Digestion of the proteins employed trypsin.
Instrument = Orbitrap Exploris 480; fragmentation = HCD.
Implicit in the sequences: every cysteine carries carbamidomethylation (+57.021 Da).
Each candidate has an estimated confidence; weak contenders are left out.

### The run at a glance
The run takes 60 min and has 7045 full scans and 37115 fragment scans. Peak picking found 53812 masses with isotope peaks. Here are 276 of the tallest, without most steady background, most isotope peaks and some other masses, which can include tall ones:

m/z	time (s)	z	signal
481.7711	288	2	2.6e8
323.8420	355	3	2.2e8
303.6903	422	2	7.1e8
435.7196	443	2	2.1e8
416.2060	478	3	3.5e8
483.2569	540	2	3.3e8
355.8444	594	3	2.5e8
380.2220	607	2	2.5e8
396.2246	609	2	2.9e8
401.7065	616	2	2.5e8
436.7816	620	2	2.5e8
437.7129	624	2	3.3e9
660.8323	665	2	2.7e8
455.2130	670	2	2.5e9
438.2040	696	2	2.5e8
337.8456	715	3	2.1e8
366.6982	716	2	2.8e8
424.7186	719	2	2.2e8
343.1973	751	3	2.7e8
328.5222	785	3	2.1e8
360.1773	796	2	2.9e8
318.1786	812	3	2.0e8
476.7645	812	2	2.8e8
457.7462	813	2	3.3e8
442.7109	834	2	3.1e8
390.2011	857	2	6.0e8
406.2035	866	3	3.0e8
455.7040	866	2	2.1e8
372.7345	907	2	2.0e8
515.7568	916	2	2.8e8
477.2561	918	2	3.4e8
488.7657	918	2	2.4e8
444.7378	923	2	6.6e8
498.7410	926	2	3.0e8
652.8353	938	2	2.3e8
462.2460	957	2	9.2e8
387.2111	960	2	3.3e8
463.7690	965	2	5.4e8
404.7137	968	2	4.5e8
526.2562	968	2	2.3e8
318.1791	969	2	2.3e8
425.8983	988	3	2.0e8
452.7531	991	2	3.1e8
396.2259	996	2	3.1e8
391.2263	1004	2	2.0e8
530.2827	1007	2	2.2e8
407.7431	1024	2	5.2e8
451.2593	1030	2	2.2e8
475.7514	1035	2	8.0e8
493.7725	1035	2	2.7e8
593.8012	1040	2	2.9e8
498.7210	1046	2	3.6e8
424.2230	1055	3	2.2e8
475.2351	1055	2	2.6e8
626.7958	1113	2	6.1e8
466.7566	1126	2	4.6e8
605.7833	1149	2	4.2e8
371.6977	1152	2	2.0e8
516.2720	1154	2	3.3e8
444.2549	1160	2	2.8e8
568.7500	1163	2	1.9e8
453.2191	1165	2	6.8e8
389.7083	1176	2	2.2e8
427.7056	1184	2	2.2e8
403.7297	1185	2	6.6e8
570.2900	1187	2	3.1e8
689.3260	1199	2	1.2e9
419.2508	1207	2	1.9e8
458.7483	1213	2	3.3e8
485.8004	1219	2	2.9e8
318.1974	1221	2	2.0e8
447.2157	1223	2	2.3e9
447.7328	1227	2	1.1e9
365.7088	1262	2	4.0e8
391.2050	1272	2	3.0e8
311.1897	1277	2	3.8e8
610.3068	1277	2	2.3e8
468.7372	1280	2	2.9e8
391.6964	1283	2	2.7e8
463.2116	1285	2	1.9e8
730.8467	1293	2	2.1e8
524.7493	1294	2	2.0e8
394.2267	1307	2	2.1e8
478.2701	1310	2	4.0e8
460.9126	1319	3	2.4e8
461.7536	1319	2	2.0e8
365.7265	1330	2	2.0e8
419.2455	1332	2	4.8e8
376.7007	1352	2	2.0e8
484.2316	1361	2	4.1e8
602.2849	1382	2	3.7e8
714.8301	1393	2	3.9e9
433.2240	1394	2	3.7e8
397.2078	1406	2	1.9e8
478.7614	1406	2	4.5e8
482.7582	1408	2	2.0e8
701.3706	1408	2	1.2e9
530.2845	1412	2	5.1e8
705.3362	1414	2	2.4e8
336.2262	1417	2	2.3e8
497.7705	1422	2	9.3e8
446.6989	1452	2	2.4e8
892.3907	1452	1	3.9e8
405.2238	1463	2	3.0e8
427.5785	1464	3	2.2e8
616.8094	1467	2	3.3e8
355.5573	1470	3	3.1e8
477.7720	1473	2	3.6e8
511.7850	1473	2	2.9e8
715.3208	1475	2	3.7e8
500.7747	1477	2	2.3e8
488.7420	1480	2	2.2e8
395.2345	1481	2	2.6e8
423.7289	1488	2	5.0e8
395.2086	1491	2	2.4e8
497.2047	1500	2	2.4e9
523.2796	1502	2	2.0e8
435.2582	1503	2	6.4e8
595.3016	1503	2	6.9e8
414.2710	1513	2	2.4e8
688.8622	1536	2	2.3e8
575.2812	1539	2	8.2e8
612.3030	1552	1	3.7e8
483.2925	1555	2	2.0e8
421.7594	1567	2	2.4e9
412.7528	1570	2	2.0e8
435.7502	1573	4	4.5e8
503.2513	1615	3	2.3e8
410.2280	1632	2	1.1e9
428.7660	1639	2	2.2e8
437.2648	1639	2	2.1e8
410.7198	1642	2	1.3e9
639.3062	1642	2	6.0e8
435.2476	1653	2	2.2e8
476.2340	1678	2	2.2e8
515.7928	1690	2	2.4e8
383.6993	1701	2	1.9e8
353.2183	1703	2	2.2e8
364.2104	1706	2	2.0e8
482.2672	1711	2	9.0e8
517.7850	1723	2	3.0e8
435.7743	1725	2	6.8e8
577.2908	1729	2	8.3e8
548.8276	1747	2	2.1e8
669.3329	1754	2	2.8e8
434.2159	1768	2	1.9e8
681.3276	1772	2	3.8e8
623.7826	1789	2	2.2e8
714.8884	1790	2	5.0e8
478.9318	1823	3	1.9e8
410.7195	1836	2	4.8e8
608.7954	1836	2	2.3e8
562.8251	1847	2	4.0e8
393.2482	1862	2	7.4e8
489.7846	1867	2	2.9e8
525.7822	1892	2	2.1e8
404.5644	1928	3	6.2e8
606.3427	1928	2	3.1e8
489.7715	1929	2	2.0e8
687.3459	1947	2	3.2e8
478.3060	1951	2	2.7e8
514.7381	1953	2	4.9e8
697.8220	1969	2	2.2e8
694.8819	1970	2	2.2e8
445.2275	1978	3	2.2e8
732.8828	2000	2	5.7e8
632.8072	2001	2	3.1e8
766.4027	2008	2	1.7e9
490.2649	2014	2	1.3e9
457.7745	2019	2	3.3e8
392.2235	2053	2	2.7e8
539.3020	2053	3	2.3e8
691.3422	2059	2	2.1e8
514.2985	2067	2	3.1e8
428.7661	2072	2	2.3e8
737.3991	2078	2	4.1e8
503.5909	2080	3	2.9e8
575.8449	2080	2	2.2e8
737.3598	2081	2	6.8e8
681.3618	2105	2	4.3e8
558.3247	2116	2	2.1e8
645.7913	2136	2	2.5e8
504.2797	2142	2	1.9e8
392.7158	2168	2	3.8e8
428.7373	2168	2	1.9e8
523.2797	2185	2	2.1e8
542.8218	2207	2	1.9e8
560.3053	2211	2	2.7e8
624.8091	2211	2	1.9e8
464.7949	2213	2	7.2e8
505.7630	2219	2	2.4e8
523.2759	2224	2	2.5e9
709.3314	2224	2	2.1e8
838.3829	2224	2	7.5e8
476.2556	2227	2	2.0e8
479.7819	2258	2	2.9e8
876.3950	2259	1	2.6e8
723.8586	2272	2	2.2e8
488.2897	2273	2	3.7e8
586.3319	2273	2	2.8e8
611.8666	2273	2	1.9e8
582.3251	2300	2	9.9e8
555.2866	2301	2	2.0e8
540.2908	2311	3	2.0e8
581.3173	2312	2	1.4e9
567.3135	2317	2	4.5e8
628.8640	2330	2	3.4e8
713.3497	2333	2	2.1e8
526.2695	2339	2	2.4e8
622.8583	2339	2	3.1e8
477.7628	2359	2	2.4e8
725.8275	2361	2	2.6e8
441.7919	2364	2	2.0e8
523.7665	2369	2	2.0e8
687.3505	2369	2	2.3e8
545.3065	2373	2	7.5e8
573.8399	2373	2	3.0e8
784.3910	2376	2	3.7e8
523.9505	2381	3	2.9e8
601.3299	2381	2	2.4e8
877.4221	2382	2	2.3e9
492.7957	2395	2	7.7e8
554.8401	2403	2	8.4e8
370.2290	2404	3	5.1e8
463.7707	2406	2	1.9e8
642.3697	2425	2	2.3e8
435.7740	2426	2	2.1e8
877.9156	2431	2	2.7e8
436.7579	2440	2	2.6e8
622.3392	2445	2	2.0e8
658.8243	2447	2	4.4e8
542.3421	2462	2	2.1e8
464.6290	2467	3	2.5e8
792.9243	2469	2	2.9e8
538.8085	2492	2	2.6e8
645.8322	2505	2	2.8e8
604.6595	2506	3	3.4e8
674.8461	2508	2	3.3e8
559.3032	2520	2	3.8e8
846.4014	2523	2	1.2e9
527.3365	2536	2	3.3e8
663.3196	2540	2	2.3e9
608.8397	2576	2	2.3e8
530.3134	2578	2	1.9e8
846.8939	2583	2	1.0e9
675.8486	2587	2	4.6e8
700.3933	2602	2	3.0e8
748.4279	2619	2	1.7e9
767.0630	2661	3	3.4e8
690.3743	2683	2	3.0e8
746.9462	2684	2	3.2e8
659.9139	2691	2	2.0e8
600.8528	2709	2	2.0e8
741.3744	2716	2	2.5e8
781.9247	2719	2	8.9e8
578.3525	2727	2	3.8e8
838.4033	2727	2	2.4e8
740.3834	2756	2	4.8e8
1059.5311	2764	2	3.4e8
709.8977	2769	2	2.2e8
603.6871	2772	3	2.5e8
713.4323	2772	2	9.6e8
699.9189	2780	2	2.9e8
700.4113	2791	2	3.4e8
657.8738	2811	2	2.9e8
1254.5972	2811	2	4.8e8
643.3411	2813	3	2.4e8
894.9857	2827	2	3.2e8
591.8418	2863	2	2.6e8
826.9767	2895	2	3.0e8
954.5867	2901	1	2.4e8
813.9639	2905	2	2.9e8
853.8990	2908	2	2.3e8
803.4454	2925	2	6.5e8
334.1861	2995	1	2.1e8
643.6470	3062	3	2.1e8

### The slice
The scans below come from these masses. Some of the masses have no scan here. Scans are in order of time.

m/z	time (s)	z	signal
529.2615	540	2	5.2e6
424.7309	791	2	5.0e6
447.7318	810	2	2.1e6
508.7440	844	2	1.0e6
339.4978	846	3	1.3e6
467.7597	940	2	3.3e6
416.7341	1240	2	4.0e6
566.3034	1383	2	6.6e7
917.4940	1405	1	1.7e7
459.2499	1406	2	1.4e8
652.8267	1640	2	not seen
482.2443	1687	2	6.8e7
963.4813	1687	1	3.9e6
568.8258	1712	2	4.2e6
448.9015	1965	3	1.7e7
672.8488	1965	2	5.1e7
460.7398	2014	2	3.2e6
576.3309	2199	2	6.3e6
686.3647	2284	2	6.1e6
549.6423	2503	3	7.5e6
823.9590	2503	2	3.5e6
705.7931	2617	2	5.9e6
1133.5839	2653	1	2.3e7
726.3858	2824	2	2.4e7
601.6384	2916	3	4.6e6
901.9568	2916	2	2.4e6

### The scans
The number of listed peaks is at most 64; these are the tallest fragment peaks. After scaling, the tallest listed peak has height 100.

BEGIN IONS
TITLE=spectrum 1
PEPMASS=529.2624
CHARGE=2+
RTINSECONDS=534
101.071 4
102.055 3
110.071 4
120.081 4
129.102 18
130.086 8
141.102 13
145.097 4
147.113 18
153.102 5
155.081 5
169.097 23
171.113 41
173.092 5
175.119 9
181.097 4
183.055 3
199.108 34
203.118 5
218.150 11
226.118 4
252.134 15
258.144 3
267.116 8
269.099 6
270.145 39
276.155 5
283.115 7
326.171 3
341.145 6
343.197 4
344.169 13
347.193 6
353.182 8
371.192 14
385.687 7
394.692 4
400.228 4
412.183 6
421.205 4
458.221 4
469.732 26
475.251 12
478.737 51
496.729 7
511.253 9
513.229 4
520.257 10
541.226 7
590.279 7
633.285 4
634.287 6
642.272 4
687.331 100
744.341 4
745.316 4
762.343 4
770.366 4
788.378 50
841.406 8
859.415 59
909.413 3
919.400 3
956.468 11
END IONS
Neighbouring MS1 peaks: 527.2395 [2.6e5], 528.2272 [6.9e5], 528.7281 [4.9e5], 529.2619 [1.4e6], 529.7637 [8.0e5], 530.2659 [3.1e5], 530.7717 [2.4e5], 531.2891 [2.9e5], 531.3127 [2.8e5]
Top candidate: TPATPDQAEK (near certain)
Matched peaks: y6 (687.331), y8 (859.415), y9++ (478.737), y7 (788.378), a2 (171.113), b3 (270.145), b2 (199.108), y9-H2O++ (469.732), int PA (169.097), y1 (147.113), y1-H2O (129.102), b3-H2O (252.134), b4 (371.192), int PA-CO (141.102), y6++ (344.169), y4 (475.251), y9 (956.468), precursor-H2O++ (520.257), b4-H2O (353.182), y8-H2O (841.406), y1-NH3 (130.086), y7-H2O++ (385.687), int PDQAE (541.226), y5 (590.279), int PDQA (412.183), int PDQ (341.145), y3 (347.193), int AT (173.092), y2 (276.155), int AT-H2O (155.081), a4 (343.197), y8-H2O++ (421.205), imm(Q) (101.071), y7++ (394.692), b2-H2O (181.097), y7-H2O (770.366), int AT-CO (145.097), y4-NH3 (458.221), y2-H2O (258.144), imm(E) (102.055)

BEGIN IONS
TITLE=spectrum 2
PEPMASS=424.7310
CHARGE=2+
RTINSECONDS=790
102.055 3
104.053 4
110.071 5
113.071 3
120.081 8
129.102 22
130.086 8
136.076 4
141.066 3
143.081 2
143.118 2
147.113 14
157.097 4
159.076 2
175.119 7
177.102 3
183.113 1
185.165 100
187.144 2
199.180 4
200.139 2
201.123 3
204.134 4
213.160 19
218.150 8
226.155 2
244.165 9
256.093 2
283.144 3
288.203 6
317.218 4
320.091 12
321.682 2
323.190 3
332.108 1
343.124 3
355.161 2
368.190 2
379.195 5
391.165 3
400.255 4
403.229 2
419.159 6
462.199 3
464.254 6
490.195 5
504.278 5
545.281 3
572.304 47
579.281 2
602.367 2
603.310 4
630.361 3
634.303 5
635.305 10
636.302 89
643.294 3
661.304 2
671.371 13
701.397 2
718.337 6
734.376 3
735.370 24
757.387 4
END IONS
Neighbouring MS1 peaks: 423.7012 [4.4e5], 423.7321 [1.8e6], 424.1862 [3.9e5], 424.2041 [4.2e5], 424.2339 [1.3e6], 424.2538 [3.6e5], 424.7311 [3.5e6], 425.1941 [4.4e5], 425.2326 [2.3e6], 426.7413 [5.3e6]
Top candidate: LVGDM[+15.9949]VAK (near certain)
Matched peaks: a2 (185.165), y6 (636.302), y6-CH4SO (572.304), y7 (735.370), y1-H2O (129.102), b2 (213.160), y1 (147.113), y7-CH4SO (671.371), int GDM[+15.9949] (320.091), y2 (218.150), y1-NH3 (130.086), int VGDM[+15.9949] (419.159), y7-NH3 (718.337), y4 (464.254), imm(M) (104.053), y3 (317.218), int VG (157.097), y4-CH4SO (400.255), y2-NH3 (201.123), y7++ (368.190), y5 (579.281), y2-H2O (200.139)

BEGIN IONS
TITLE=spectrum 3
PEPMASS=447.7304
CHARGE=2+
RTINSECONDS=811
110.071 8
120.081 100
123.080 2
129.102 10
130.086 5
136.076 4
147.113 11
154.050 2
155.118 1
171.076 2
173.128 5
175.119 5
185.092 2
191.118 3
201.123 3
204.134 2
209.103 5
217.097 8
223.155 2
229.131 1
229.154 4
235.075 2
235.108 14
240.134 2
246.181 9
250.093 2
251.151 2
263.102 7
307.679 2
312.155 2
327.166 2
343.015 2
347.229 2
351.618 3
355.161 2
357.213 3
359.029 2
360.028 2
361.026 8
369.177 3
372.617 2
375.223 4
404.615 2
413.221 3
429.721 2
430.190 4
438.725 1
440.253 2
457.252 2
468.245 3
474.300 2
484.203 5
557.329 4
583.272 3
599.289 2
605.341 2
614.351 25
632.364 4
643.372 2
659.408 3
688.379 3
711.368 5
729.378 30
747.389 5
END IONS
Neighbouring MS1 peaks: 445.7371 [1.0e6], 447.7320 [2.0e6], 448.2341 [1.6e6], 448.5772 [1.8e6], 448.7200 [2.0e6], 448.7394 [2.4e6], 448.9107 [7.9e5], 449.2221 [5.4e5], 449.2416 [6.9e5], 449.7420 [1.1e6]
Top candidate: FDGTVEVK (near certain)
Matched peaks: imm(F) (120.081), y7-H2O (729.378), y6-H2O (614.351), a2 (235.108), y1 (147.113), y1-H2O (129.102), y2 (246.181), b2 (263.102), int TV-CO (173.128), y1-NH3 (130.086), y7 (747.389), y6 (632.364), y5-H2O (557.329), y2-NH3 (229.154), y3 (375.223), int TV (201.123), y3-H2O (357.213), y6-H2O++ (307.679), precursor-H2O++ (438.725)

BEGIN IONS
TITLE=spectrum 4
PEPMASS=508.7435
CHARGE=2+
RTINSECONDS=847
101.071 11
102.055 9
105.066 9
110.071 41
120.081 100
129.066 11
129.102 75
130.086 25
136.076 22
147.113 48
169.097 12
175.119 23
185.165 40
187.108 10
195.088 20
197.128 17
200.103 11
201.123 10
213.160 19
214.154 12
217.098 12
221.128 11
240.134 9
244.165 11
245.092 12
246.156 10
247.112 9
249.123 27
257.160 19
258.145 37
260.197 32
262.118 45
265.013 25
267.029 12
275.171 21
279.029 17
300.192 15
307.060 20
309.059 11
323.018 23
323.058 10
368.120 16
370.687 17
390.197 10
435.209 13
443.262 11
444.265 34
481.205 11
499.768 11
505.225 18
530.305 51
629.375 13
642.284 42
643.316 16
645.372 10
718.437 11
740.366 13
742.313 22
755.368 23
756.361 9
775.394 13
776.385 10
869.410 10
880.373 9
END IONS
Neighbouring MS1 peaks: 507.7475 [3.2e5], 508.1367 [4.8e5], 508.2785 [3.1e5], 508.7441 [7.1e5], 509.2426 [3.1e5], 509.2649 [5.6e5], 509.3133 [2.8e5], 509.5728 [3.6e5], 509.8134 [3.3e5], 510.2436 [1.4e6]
Top candidate: FNIHDDQK (near certain)
Matched peaks: imm(F) (120.081), y1-H2O (129.102), y1 (147.113), b2 (262.118), y5 (642.284), imm(H) (110.071), y2-NH3 (258.145), y1-NH3 (130.086), y6 (755.368), b6 (742.313), y2 (275.171), y2-H2O (257.160), y4 (505.225), int HDD (368.120), y7++ (435.209), b2-NH3 (245.092), imm(Q) (101.071), int IHDD (481.205), y3 (390.197), y7 (869.410)

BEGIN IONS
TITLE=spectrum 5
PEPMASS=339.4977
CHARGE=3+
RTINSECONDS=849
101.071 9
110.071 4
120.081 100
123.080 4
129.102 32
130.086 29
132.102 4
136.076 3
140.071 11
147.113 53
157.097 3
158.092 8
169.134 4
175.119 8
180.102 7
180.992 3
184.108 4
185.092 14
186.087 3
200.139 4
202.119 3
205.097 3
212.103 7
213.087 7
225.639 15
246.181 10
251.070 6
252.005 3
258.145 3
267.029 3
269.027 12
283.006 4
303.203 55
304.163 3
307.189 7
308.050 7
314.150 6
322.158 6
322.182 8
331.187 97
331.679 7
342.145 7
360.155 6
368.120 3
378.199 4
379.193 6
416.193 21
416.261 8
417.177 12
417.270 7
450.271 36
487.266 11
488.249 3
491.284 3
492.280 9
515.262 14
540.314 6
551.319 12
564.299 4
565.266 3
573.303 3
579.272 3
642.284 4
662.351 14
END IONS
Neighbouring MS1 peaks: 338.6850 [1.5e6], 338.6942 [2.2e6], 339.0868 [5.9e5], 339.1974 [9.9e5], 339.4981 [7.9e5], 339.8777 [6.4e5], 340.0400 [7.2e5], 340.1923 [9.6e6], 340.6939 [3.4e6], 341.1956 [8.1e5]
Top candidate: FNIHDDQK (very likely)
Matched peaks: imm(F) (120.081), y1 (147.113), y1-H2O (129.102), y1-NH3 (130.086), imm(Q) (101.071), b5++ (314.150), imm(H) (110.071), y5 (642.284), y2-NH3 (258.145), int HDD (368.120)

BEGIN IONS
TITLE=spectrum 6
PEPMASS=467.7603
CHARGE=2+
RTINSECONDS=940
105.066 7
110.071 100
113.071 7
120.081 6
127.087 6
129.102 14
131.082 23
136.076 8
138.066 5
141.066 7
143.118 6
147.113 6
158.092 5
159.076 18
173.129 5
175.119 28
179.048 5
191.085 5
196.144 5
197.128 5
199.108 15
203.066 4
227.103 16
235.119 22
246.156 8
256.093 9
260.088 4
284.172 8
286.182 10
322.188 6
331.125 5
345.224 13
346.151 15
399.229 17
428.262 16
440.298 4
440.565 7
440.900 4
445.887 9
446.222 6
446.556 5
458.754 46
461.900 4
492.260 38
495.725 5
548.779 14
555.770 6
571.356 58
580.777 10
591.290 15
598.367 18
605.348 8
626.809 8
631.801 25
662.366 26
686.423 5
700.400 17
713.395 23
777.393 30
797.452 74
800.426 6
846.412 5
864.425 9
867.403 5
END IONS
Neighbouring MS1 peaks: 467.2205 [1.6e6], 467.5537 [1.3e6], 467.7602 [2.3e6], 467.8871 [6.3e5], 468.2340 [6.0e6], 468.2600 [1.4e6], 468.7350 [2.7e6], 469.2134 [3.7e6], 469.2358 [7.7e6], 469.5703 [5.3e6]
Top candidate: HPEPLSVR (very likely)
Matched peaks: imm(H) (110.071), y7 (797.452), y5 (571.356), precursor-H2O++ (458.754), y1 (175.119), b2 (235.119), y7++ (399.229), y6 (700.400), int PE (227.103), b3-H2O (346.151), int PE-CO (199.108), y5++ (286.182), y1-NH3 (158.092)

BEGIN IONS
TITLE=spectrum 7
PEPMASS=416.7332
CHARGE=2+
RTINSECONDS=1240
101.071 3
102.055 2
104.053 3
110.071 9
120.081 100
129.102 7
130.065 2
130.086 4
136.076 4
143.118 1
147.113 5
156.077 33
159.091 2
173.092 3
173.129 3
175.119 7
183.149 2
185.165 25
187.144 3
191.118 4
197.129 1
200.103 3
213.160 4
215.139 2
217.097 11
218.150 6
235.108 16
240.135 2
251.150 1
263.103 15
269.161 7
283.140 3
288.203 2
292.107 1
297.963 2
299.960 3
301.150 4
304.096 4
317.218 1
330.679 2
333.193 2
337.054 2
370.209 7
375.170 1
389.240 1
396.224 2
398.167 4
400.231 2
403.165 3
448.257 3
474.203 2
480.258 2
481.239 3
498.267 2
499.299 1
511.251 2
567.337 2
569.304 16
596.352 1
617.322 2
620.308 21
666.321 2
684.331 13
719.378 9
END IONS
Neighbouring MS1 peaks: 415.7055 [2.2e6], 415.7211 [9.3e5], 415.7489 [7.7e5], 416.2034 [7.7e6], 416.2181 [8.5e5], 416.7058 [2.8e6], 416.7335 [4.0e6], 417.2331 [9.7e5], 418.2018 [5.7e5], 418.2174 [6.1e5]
Against scan 2, this peptide measures about 16.00 Da lighter. The peaks in common include scan 2's b2, y1, y2 and y3. Shifted by that mass: that scan's y4 to 448.257, y6 to 620.308, y7 to 719.378.
Top candidate: LVGDMVAK (near certain)
Matched peaks: a2 (185.165), y6 (620.308), y7 (719.378), y1-H2O (129.102), y2 (218.150), y1 (147.113), b2 (213.160), y1-NH3 (130.086), y4 (448.257), imm(M) (104.053), y3 (317.218)

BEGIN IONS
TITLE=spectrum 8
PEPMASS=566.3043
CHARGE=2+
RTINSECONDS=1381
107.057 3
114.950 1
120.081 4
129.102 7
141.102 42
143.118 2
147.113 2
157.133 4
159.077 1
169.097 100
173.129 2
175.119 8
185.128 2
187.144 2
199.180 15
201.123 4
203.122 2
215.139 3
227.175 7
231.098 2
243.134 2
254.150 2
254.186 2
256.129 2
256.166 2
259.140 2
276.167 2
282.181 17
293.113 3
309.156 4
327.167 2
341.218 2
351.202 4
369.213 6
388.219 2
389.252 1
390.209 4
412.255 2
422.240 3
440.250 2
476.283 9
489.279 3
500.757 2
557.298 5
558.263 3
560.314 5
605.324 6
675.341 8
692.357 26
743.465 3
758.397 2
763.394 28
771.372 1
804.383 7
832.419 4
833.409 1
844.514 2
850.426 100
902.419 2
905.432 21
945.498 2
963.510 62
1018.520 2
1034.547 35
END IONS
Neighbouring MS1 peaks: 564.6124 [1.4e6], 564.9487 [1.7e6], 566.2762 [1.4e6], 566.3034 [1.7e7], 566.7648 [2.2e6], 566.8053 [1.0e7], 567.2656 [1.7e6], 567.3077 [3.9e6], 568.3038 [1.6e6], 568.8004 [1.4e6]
Top candidate: PAISASESITR (very likely)
Matched peaks: b2 (169.097), y8 (850.426), y9 (963.510), a2 (141.102), y10 (1034.547), y7 (763.394), y6 (692.357), b3 (282.181), y4 (476.283), y1 (175.119), b4 (369.213), y5 (605.324), precursor-H2O++ (557.298), y8-H2O (832.419), int AI-CO (157.133), int IS (201.123), b4-H2O (351.202), int IT (215.139), b5-H2O (422.240), a3 (254.186), y2 (276.167), int AI (185.128), y9-H2O (945.498), int IT-CO (187.144), a5 (412.255), b5 (440.250), int IS-CO (173.129), a4 (341.218), y2-NH3 (259.140), y3 (389.252), int SA (159.077)

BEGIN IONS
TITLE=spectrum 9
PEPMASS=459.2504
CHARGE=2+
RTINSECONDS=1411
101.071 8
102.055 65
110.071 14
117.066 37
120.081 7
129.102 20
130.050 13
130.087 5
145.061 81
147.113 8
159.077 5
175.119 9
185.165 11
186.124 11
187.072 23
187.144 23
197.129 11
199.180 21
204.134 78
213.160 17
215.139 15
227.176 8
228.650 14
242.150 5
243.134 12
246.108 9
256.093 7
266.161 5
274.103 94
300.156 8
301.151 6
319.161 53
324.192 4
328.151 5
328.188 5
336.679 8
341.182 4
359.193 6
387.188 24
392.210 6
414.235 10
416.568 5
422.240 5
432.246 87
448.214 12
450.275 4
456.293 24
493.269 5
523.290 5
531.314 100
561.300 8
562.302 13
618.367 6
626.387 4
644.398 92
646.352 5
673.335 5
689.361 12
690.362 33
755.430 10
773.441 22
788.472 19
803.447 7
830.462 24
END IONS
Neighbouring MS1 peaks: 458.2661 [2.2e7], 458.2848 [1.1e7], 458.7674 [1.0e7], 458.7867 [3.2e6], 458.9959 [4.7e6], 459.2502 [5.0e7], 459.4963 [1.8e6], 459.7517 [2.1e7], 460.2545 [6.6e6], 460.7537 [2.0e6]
Top candidate: SGELVLDGK (near certain)
Matched peaks: y5 (531.314), b3 (274.103), y6 (644.398), y4 (432.246), b2 (145.061), y2 (204.134), imm(E) (102.055), y3 (319.161), a2 (117.066), y8 (830.462), b4 (387.188), int GE (187.072), y7 (773.441), y1-H2O (129.102), int LV (213.160), int EL-CO (215.139), int EL (243.134), y2-H2O (186.124), int LV-CO (185.165), y4-H2O (414.235), y7-H2O (755.430), a3 (246.108), y1 (147.113), int GEL (300.156), b3-H2O (256.093), y3-H2O (301.151), a4 (359.193), int GE-CO (159.077), y5++ (266.161), y1-NH3 (130.087), int VLD (328.188), y6-H2O (626.387)

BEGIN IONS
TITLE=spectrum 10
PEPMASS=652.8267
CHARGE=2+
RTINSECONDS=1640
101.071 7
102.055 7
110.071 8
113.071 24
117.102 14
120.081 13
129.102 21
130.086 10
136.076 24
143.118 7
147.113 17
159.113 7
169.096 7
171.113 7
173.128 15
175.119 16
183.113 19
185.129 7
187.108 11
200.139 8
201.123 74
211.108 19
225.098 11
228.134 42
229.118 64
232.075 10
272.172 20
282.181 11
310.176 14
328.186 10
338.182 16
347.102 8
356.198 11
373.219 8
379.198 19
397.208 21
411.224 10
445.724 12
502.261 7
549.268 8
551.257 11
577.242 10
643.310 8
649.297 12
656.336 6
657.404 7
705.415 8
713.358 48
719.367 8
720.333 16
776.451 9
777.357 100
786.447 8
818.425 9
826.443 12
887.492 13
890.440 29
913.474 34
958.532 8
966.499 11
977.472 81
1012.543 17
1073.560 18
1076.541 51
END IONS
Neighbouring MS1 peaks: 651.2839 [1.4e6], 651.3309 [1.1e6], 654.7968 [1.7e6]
Top candidate: EVVSLGAM[+15.9949]ETPR (near certain)
Matched peaks: y7 (777.357), y9 (977.472), a2 (201.123), b2 (229.118), y10 (1076.541), y7-CH4SO (713.358), y9-CH4SO (913.474), y8 (890.440), b4-H2O (397.208), y2 (272.172), b2-H2O (211.108), y10-CH4SO (1012.543), y1 (175.119), y6 (720.333), b3-H2O (310.176), y5 (649.297), y8-CH4SO (826.443), y8++ (445.724), int VS (187.108), b3 (328.186), y3 (373.219), int LG (171.113), int LG-CO (143.118), y4 (502.261), a1 (102.055), int VS-H2O (169.096), int VS-CO (159.113), y6-CH4SO (656.336)

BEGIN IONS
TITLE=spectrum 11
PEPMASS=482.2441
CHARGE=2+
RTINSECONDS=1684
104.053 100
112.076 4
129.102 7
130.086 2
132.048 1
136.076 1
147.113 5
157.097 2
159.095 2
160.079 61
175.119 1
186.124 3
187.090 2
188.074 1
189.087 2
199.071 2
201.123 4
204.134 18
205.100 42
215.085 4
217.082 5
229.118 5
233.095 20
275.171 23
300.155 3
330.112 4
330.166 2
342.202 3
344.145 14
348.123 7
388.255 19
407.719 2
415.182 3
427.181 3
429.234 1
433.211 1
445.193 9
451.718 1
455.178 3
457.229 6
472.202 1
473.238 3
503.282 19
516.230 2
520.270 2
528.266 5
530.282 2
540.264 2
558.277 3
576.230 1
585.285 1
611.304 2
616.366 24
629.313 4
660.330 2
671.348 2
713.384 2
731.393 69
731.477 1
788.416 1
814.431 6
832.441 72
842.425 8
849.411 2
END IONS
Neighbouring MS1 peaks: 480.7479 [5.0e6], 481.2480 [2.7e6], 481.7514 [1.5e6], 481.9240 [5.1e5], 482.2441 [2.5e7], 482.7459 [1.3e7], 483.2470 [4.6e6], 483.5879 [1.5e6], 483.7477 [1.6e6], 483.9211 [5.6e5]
Top candidate: MTDLDLAGK (near certain)
Matched peaks: imm(M) (104.053), y8 (832.441), y7 (731.393), a2 (205.100), y6 (616.366), y3 (275.171), b2 (233.095), y5 (503.282), y4 (388.255), y2 (204.134), int DLD (344.145), int TDLD (445.193), y1-H2O (129.102), b3 (348.123), y8-H2O (814.431), int DLDL (457.229), y1 (147.113), int DL (229.118), int TD (217.082), b3-H2O (330.112), b2-H2O (215.085), int DL-CO (201.123), y2-H2O (186.124), int DLA (300.155), precursor-H2O++ (473.238), int LDL (342.202), y7-H2O (713.384), int TD-CO (189.087), int TDL (330.166), y1-NH3 (130.086), int TD-H2O (199.071), y8-H2O++ (407.719), b5 (576.230)

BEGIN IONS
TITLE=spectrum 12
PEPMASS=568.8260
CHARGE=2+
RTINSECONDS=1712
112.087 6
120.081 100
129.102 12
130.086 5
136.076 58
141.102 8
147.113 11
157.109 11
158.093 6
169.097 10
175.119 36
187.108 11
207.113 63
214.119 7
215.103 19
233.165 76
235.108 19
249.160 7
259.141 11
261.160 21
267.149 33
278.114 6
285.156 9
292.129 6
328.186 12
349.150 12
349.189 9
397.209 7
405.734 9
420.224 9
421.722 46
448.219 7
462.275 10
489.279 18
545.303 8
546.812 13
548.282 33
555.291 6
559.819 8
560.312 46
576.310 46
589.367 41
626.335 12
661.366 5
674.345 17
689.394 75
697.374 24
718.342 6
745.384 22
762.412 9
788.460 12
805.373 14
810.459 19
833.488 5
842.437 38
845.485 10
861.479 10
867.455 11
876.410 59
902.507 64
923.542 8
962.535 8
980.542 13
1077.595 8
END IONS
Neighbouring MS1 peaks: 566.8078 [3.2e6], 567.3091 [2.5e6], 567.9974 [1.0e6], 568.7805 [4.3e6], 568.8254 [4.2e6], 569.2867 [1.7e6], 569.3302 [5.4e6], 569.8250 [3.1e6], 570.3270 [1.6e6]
Top candidate: RLYDITVTR (near certain)
Matched peaks: imm(Y) (136.076), precursor-NH3++ (560.312), y5 (589.367), y1 (175.119), b4 (548.282), b6-NH3 (745.384), y8 (980.542), y2-NH3 (259.141), y1-H2O (157.109), y7 (867.455), b7 (861.479), b6 (762.412), b8 (962.535), precursor-H2O++ (559.819), imm(R-NH3) (112.087), y1-NH3 (158.093), b5 (661.366), a7 (833.488)
Likely interfering peptide: FIASYGTSYK [z=2] - y1 (147.113), b2 (261.160), y3 (397.209), y6 (718.342), y7 (805.373), y8 (876.410)

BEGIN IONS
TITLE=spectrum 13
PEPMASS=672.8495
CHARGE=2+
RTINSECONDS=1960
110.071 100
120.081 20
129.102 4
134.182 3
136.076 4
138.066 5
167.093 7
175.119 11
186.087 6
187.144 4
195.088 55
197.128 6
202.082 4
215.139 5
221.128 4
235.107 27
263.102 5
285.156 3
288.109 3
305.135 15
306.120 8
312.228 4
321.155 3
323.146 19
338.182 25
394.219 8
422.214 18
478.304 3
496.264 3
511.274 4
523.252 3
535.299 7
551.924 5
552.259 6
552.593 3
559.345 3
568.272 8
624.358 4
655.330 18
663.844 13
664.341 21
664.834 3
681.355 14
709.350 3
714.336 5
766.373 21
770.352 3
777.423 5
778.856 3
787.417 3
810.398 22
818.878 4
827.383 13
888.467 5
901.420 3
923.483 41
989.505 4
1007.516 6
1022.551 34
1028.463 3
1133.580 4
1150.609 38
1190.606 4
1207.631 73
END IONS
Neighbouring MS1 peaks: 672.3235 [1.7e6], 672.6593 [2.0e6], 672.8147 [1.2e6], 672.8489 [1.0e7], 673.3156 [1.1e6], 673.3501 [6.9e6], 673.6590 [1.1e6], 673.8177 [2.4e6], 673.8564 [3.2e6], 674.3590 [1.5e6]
Top candidate: HGQVLELTEYR (near certain)
Matched peaks: imm(H) (110.071), y10 (1207.631), b2 (195.088), y7 (923.483), y9 (1150.609), y8 (1022.551), y2 (338.182), y6 (810.398), b6 (664.341), b3 (323.146), b4 (422.214), b3-H2O (305.135), y5 (681.355), precursor-H2O++ (663.844), y1 (175.119), y4 (568.272), a4 (394.219), b3-NH3 (306.120), b5 (535.299), a2 (167.093), int LT-H2O (197.128), b9 (1007.516), int GQ (186.087), int LT (215.139), b7 (777.423), imm(Y) (136.076), y9-NH3 (1133.580), b9-H2O (989.505), y10-NH3 (1190.606), int LT-CO (187.144), int GQV (285.156), y2-NH3 (321.155)

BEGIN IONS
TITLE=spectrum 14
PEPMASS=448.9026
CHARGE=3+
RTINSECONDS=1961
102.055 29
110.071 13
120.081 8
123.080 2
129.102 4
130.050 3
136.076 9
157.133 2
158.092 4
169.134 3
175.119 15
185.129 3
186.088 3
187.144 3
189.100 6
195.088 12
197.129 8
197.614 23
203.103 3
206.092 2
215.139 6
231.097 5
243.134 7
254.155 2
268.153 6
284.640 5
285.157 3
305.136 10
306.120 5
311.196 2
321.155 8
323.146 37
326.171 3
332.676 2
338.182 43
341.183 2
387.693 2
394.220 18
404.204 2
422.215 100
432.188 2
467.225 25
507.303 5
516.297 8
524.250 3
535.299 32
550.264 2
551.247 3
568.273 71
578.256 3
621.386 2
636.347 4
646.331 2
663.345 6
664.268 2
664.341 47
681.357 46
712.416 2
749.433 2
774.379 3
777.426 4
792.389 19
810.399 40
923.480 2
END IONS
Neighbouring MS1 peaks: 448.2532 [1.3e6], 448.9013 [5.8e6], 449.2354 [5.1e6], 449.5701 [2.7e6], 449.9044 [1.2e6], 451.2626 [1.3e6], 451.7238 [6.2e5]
Same neutral mass as scan 13, at another charge and at about the same time. Recurring here: that scan's b6, b7, y1, y2, y4, y5, y6 and y7.
Top candidate: HGQVLELTEYR (near certain)
Matched peaks: b4 (422.215), y4 (568.273), b6 (664.341), y5 (681.357), y2 (338.182), y6 (810.399), b3 (323.146), b5 (535.299), imm(E) (102.055), y3 (467.225), y6-H2O (792.389), a4 (394.220), y1 (175.119), imm(H) (110.071), b2 (195.088), b3-H2O (305.136), imm(Y) (136.076), int LT-H2O (197.129), y2-NH3 (321.155), int LE (243.134), int LT (215.139), b5++ (268.153), y5-H2O (663.345), a5 (507.303), y4++ (284.640), int TE (231.097), b3-NH3 (306.120), a6 (636.347), y1-NH3 (158.092), b7 (777.426), int GQV (285.157), int LT-CO (187.144), y4-NH3 (551.247), int TE-CO (203.103), int GQ (186.088), b6-H2O (646.331), y4-H2O (550.264), b6++ (332.676), y5++ (341.183), y7 (923.480), a7 (749.433), b4-H2O (404.204)

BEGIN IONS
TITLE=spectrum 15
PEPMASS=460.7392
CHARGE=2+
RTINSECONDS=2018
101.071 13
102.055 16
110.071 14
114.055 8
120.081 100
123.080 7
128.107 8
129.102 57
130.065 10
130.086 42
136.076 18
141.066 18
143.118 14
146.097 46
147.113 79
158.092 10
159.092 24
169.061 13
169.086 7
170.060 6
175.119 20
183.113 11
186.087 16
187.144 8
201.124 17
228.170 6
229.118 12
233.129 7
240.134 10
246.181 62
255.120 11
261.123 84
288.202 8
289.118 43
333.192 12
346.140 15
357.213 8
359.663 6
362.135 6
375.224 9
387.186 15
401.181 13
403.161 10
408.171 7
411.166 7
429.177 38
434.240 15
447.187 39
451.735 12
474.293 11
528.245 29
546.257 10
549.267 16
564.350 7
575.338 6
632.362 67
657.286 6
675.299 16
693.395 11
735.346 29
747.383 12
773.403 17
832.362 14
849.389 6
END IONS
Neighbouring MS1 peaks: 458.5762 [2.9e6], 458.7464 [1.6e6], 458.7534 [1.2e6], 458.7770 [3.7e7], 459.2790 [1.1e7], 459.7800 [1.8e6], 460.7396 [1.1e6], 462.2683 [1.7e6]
Relative to scan 3, the neutral mass is about 26.02 Da heavier. The peaks in common include scan 3's y1, y2, y3, y6 and y7. Shifted by that mass: scan 3's b2 to 289.118.
Top candidate: [+26.0157]-FDGTVEVK (very likely)
Matched peaks: imm(F) (120.081), a2 (261.123), y1 (147.113), y6 (632.362), y2 (246.181), y1-H2O (129.102), a1 (146.097), b2 (289.118), y1-NH3 (130.086), b4 (447.187), b4-H2O (429.177), b5-H2O (528.245), int TV (201.124), b6 (675.299), imm(E) (102.055), int GTVE (387.186), b3 (346.140), precursor-H2O++ (451.735), int VE (229.118), y7 (747.383), y4 (474.293), int TV-H2O (183.113), b5 (546.257), y3 (375.224), y3-H2O (357.213), y2-H2O (228.170), y5 (575.338), b6-H2O (657.286)

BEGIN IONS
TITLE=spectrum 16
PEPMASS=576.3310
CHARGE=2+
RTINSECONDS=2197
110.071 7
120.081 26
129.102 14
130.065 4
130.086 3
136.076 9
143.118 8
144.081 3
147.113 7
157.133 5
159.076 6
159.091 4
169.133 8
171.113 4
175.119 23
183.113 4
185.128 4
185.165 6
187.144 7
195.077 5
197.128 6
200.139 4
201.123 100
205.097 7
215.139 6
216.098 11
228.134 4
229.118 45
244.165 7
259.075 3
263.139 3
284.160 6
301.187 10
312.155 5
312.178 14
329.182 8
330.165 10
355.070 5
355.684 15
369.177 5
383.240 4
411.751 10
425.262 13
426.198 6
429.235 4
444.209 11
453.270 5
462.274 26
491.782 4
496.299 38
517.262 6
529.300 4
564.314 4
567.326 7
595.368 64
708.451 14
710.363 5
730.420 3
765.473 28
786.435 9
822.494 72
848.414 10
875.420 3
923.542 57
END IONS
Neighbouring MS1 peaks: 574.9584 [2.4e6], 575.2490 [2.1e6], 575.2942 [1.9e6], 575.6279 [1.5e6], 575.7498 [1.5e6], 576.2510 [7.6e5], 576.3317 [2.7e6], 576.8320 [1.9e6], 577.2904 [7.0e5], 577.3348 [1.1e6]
Top candidate: DLTGGIVALHR (near certain)
Matched peaks: a2 (201.123), y8 (822.494), y5 (595.368), y9 (923.542), b2 (229.118), y4 (496.299), y7 (765.473), y9++ (462.274), y1 (175.119), y6 (708.451), y2 (312.178), y3 (425.262), b5 (444.209), int TGG (216.098), y8++ (411.751), b3 (330.165), int GI-CO (143.118), int LTGG (329.182), int LT-CO (187.144), precursor-H2O++ (567.326), imm(H) (110.071), int TG (159.076), b5-H2O (426.198), int LT-H2O (197.128), int LT (215.139), y9-H2O++ (453.270), b4-H2O (369.177), b3-H2O (312.155), int AL-CO (157.133), int GGI (228.134), y7++ (383.240), int AL (185.128), int GI (171.113)

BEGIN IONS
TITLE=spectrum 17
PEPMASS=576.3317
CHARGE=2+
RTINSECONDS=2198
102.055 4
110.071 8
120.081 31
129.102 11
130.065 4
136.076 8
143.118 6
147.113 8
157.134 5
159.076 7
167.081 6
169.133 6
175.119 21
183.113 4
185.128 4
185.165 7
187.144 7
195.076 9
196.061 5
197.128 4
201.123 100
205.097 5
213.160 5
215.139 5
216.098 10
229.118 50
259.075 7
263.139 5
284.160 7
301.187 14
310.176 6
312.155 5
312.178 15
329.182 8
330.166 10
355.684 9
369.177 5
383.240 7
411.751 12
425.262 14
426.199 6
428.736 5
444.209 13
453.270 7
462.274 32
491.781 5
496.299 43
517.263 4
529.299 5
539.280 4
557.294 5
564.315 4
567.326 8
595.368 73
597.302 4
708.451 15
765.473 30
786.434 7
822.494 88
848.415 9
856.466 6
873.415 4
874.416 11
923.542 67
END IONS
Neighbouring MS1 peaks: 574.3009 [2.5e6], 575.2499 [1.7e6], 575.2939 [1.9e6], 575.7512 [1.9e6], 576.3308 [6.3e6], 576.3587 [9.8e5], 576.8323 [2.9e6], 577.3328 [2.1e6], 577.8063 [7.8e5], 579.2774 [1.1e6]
The same precursor as scan 16 and at about the same time. The peaks in common include scan 16's y5, y6, y7, y7++, y8, y8++, y9 and y9++.
Top candidate: DLTGGIVALHR (near certain)
Matched peaks: a2 (201.123), y8 (822.494), y5 (595.368), y9 (923.542), b2 (229.118), y4 (496.299), y9++ (462.274), y7 (765.473), y1 (175.119), y2 (312.178), y6 (708.451), y3 (425.262), b5 (444.209), y8++ (411.751), b3 (330.166), int TGG (216.098), precursor-H2O++ (567.326), int LTGG (329.182), imm(H) (110.071), int LT-CO (187.144), int TG (159.076), y9-H2O++ (453.270), int IV-CO (185.165), y7++ (383.240), b5-H2O (426.199), b3-H2O (312.155), int AL-CO (157.134), b4-H2O (369.177), int LT (215.139), a6 (529.299), b6 (557.294), int IV (213.160), int LT-H2O (197.128), b6-H2O (539.280), int AL (185.128)

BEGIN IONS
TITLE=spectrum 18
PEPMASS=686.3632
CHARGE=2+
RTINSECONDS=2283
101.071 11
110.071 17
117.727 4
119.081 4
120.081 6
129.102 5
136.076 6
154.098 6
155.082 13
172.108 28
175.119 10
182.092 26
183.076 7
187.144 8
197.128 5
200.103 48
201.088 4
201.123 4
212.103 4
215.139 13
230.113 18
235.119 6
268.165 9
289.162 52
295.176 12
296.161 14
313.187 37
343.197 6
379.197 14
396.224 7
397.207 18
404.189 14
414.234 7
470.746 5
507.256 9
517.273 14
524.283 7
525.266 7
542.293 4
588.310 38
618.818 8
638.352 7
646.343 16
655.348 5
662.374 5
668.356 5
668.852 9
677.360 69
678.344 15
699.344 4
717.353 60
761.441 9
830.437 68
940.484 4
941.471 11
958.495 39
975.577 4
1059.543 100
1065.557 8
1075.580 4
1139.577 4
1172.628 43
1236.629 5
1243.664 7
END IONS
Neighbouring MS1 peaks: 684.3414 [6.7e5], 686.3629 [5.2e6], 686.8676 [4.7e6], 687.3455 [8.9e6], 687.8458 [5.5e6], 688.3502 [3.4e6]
Top candidate: QAITQLEALDNR (near certain)
Matched peaks: y9 (1059.543), precursor-H2O++ (677.360), y7 (830.437), y6 (717.353), y2 (289.162), b2 (200.103), y10 (1172.628), y8 (958.495), y5 (588.310), b3 (313.187), a2 (172.108), b2-H2O (182.092), b4-NH3 (397.207), int TQ (230.113), b3-NH3 (296.161), y4 (517.273), y3 (404.189), int IT (215.139), b3-H2O (295.176), y8-NH3 (941.471), a1 (101.071), y1 (175.119), int IT-CO (187.144), b10-H2O (1065.557), b4-H2O (396.224), b2-NH3 (183.076), b5-NH3 (525.266), b4 (414.234), y11 (1243.664), b6-NH3 (638.352), b5-H2O (524.283), int ITQ (343.197), y8-H2O++ (470.746), int IT-H2O (197.128), int EA (201.088), y8-H2O (940.484), y6-H2O (699.344), int TQ-H2O (212.103), b5 (542.293)

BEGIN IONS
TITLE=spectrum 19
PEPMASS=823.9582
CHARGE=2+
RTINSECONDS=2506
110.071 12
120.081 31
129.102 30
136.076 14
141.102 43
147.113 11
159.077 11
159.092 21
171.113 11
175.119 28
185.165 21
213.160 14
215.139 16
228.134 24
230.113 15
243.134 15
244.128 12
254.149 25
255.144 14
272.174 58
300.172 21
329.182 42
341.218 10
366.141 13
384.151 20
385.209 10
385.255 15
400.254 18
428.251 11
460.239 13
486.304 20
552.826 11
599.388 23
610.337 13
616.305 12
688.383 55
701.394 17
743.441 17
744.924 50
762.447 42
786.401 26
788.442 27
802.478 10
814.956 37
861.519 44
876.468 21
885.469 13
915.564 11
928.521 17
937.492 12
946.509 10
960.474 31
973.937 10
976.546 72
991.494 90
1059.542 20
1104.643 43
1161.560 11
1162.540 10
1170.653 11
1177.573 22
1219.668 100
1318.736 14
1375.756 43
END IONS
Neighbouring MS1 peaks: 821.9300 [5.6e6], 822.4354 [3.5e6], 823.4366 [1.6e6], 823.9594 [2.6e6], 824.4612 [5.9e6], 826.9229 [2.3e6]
Top candidate: ASLGVDKDVYLTIPR (near certain)
Matched peaks: y10 (1219.668), y8 (976.546), y2 (272.174), b13++ (688.383), y13++ (744.924), y7 (861.519), y9 (1104.643), b13 (1375.756), y6 (762.447), b4 (329.182), precursor-H2O++ (814.956), y1 (175.119), y14++ (788.442), b8 (786.401), b3-H2O (254.149), y5 (599.388), y4 (486.304), a5 (400.254), int LT (215.139), y3 (385.255), y11 (1318.736), imm(Y) (136.076), y2-NH3 (255.144), y10++ (610.337), b9 (885.469), int DK (244.128), y9++ (552.826), b2 (159.077), b5 (428.251), int LG (171.113), int LGVD (385.209)

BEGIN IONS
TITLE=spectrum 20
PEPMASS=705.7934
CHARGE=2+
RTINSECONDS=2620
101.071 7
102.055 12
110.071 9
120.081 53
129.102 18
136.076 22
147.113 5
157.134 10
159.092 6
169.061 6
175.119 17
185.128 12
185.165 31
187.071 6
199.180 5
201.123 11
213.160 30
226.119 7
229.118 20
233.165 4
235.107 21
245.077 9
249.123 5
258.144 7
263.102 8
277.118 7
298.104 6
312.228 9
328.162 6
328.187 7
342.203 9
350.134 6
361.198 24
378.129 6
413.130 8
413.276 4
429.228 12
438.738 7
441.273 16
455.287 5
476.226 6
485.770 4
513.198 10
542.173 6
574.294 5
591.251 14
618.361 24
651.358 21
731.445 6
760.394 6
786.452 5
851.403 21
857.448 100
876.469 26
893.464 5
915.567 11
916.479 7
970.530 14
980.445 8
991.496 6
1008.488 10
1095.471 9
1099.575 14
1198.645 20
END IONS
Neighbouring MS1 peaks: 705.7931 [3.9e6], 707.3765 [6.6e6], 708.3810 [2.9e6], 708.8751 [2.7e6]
Top candidate: EGEDEFLDDWR (near certain)
Matched peaks: imm(F) (120.081), y2 (361.198), y6 (851.403), y1 (175.119), y4 (591.251), a1 (102.055), y8 (1095.471), b4-H2O (413.130), y7 (980.445), b2-H2O (169.061), b3-H2O (298.104), imm(W) (159.092), b5-H2O (542.173), b2 (187.071), y3 (476.226)

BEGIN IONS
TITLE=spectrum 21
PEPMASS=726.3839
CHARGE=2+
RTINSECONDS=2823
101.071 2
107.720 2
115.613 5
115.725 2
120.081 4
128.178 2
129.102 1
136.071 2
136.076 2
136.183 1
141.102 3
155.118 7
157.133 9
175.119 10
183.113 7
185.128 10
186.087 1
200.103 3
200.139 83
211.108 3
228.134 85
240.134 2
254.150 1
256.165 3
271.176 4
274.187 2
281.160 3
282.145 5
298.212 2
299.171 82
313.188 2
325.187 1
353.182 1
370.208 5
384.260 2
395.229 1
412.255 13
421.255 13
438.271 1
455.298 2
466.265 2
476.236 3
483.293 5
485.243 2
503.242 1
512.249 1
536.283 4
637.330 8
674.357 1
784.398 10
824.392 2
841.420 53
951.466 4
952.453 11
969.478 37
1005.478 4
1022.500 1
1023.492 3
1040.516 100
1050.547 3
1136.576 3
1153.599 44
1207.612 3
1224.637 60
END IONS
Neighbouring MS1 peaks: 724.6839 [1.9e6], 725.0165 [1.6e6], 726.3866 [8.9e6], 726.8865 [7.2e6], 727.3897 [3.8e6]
Top candidate: NIAIAQGFTDFVR (near certain)
Matched peaks: y9 (1040.516), b2 (228.134), a2 (200.139), b3 (299.171), y11 (1224.637), y7 (841.420), y10 (1153.599), y8 (969.478), y3 (421.255), b4 (412.255), y8-NH3 (952.453), int IA (185.128), y1 (175.119), y6 (784.398), int IA-CO (157.133), y5 (637.330), b3-NH3 (282.145), b5 (483.293), int IAQG (370.208), imm(F) (120.081), a3 (271.176), y8-H2O (951.466), y4 (536.283), int AIA (256.165), int AQ (200.103), b2-NH3 (211.108), y8-H2O++ (476.236), y9-NH3 (1023.492), b3-H2O (281.160), y11-NH3 (1207.612), y10-NH3 (1136.576), a4 (384.260), y2 (274.187), b5-NH3 (466.265), int IAQ (313.188), y7-NH3 (824.392), imm(Q) (101.071), int IAI (298.212), y8++ (485.243), a5 (455.298), b4-NH3 (395.229), y9-H2O (1022.500), y9-NH3++ (512.249), int QG (186.087)

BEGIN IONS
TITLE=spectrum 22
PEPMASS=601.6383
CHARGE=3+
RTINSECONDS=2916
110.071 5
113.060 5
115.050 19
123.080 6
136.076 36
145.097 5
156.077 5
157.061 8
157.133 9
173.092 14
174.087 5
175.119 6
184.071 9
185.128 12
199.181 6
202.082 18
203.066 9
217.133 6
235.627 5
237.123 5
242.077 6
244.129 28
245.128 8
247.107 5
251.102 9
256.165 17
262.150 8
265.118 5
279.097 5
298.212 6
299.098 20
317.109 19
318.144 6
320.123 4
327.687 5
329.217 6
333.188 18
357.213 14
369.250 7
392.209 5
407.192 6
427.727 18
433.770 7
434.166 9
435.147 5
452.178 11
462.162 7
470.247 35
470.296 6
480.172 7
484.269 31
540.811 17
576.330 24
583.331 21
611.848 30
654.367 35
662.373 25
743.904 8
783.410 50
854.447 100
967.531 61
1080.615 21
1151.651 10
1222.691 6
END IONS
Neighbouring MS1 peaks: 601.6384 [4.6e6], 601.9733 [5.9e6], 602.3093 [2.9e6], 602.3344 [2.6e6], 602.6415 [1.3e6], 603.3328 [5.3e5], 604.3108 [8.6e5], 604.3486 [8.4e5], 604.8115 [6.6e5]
Top candidate: GGSDYTAALLAEALHASR (near certain)
Matched peaks: y8 (854.447), y9 (967.531), y7 (783.410), imm(Y) (136.076), y4 (470.247), y6 (654.367), y9++ (484.269), y12++ (611.848), int TAA (244.129), y13++ (662.373), y11++ (576.330), y5 (583.331), y10 (1080.615), b4-H2O (299.098), b4 (317.109), b2 (115.050), b3 (202.082), y3 (333.188), y8++ (427.727), int AAL (256.165), y10++ (540.811), int TA (173.092), int TAAL (357.213), int AL (185.128), a5 (452.178), y11 (1151.651), int SD (203.066), int DY-CO (251.102), int AL-CO (157.133), b3-H2O (184.071), y14++ (743.904), y2 (262.150), int AALL (369.250), b5 (480.172), b5-H2O (462.162), y1 (175.119), int ALL (298.212), int YTAA (407.192), y12 (1222.691), imm(H) (110.071), y7++ (392.209), int YT (265.118), int TA-CO (145.097), a3 (174.087), int YT-H2O (247.107), y6++ (327.687), int DY (279.097), y4++ (235.627), int YT-CO (237.123)

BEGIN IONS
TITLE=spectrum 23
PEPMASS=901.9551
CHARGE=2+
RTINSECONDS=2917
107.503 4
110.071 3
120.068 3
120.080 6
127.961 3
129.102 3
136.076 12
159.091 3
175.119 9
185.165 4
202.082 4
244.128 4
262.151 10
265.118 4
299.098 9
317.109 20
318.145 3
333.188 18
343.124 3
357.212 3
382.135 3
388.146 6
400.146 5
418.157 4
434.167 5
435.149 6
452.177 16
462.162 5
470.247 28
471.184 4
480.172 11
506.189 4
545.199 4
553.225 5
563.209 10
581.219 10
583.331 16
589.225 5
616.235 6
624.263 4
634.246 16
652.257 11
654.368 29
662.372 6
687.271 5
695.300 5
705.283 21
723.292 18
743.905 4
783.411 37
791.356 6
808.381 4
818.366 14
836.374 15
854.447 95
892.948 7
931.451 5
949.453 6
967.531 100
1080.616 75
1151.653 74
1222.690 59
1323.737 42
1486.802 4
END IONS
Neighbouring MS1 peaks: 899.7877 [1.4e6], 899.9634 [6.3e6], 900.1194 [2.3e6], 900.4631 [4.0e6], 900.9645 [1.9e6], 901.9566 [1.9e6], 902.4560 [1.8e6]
The same neutral mass as scan 22, in a different charge state and at about the same time. Shared peaks include scan 22's y7, y8, y9, y10, y11, y12, y13++ and y14++.
Top candidate: GGSDYTAALLAEALHASR (near certain)
Matched peaks: y9 (967.531), y8 (854.447), y10 (1080.616), y11 (1151.653), y12 (1222.690), y13 (1323.737), y7 (783.411), y6 (654.368), y4 (470.247), b8-H2O (705.283), b4 (317.109), b8 (723.292), y3 (333.188), a5 (452.177), b7-H2O (634.246), y5 (583.331), b9 (836.374), b9-H2O (818.366), imm(Y) (136.076), b5 (480.172), b7 (652.257), y2 (262.151), b6 (581.219), b6-H2O (563.209), b4-H2O (299.098), y1 (175.119), precursor-H2O++ (892.948), y13++ (662.372), a6 (553.225), b5-H2O (462.162), a8 (695.300), b10-H2O (931.451), y14++ (743.905), b3 (202.082), y14 (1486.802), int YT (265.118), a9 (808.381), a7 (624.263), int TAA (244.128), imm(H) (110.071), int TAAL (357.212)

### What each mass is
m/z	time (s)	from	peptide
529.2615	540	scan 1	TPATPDQAEK
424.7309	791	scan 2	LVGDM[+15.9949]VAK
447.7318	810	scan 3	FDGTVEVK
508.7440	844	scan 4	FNIHDDQK
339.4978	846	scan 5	FNIHDDQK
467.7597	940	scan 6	HPEPLSVR
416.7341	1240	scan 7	LVGDMVAK
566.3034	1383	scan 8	PAISASESITR
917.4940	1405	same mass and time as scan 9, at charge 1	SGELVLDGK
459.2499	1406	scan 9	SGELVLDGK
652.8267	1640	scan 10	EVVSLGAM[+15.9949]ETPR
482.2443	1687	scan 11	MTDLDLAGK
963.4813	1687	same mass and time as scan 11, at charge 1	MTDLDLAGK
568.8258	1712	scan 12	RLYDITVTR
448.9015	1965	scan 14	HGQVLELTEYR
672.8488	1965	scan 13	HGQVLELTEYR
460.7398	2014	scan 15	[+26.0157]-FDGTVEVK
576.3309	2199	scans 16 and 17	DLTGGIVALHR
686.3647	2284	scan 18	QAITQLEALDNR
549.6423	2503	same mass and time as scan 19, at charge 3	ASLGVDKDVYLTIPR
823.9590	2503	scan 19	ASLGVDKDVYLTIPR
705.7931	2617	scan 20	EGEDEFLDDWR
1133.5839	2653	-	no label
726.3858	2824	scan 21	NIAIAQGFTDFVR
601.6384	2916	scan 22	GGSDYTAALLAEALHASR
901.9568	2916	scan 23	GGSDYTAALLAEALHASR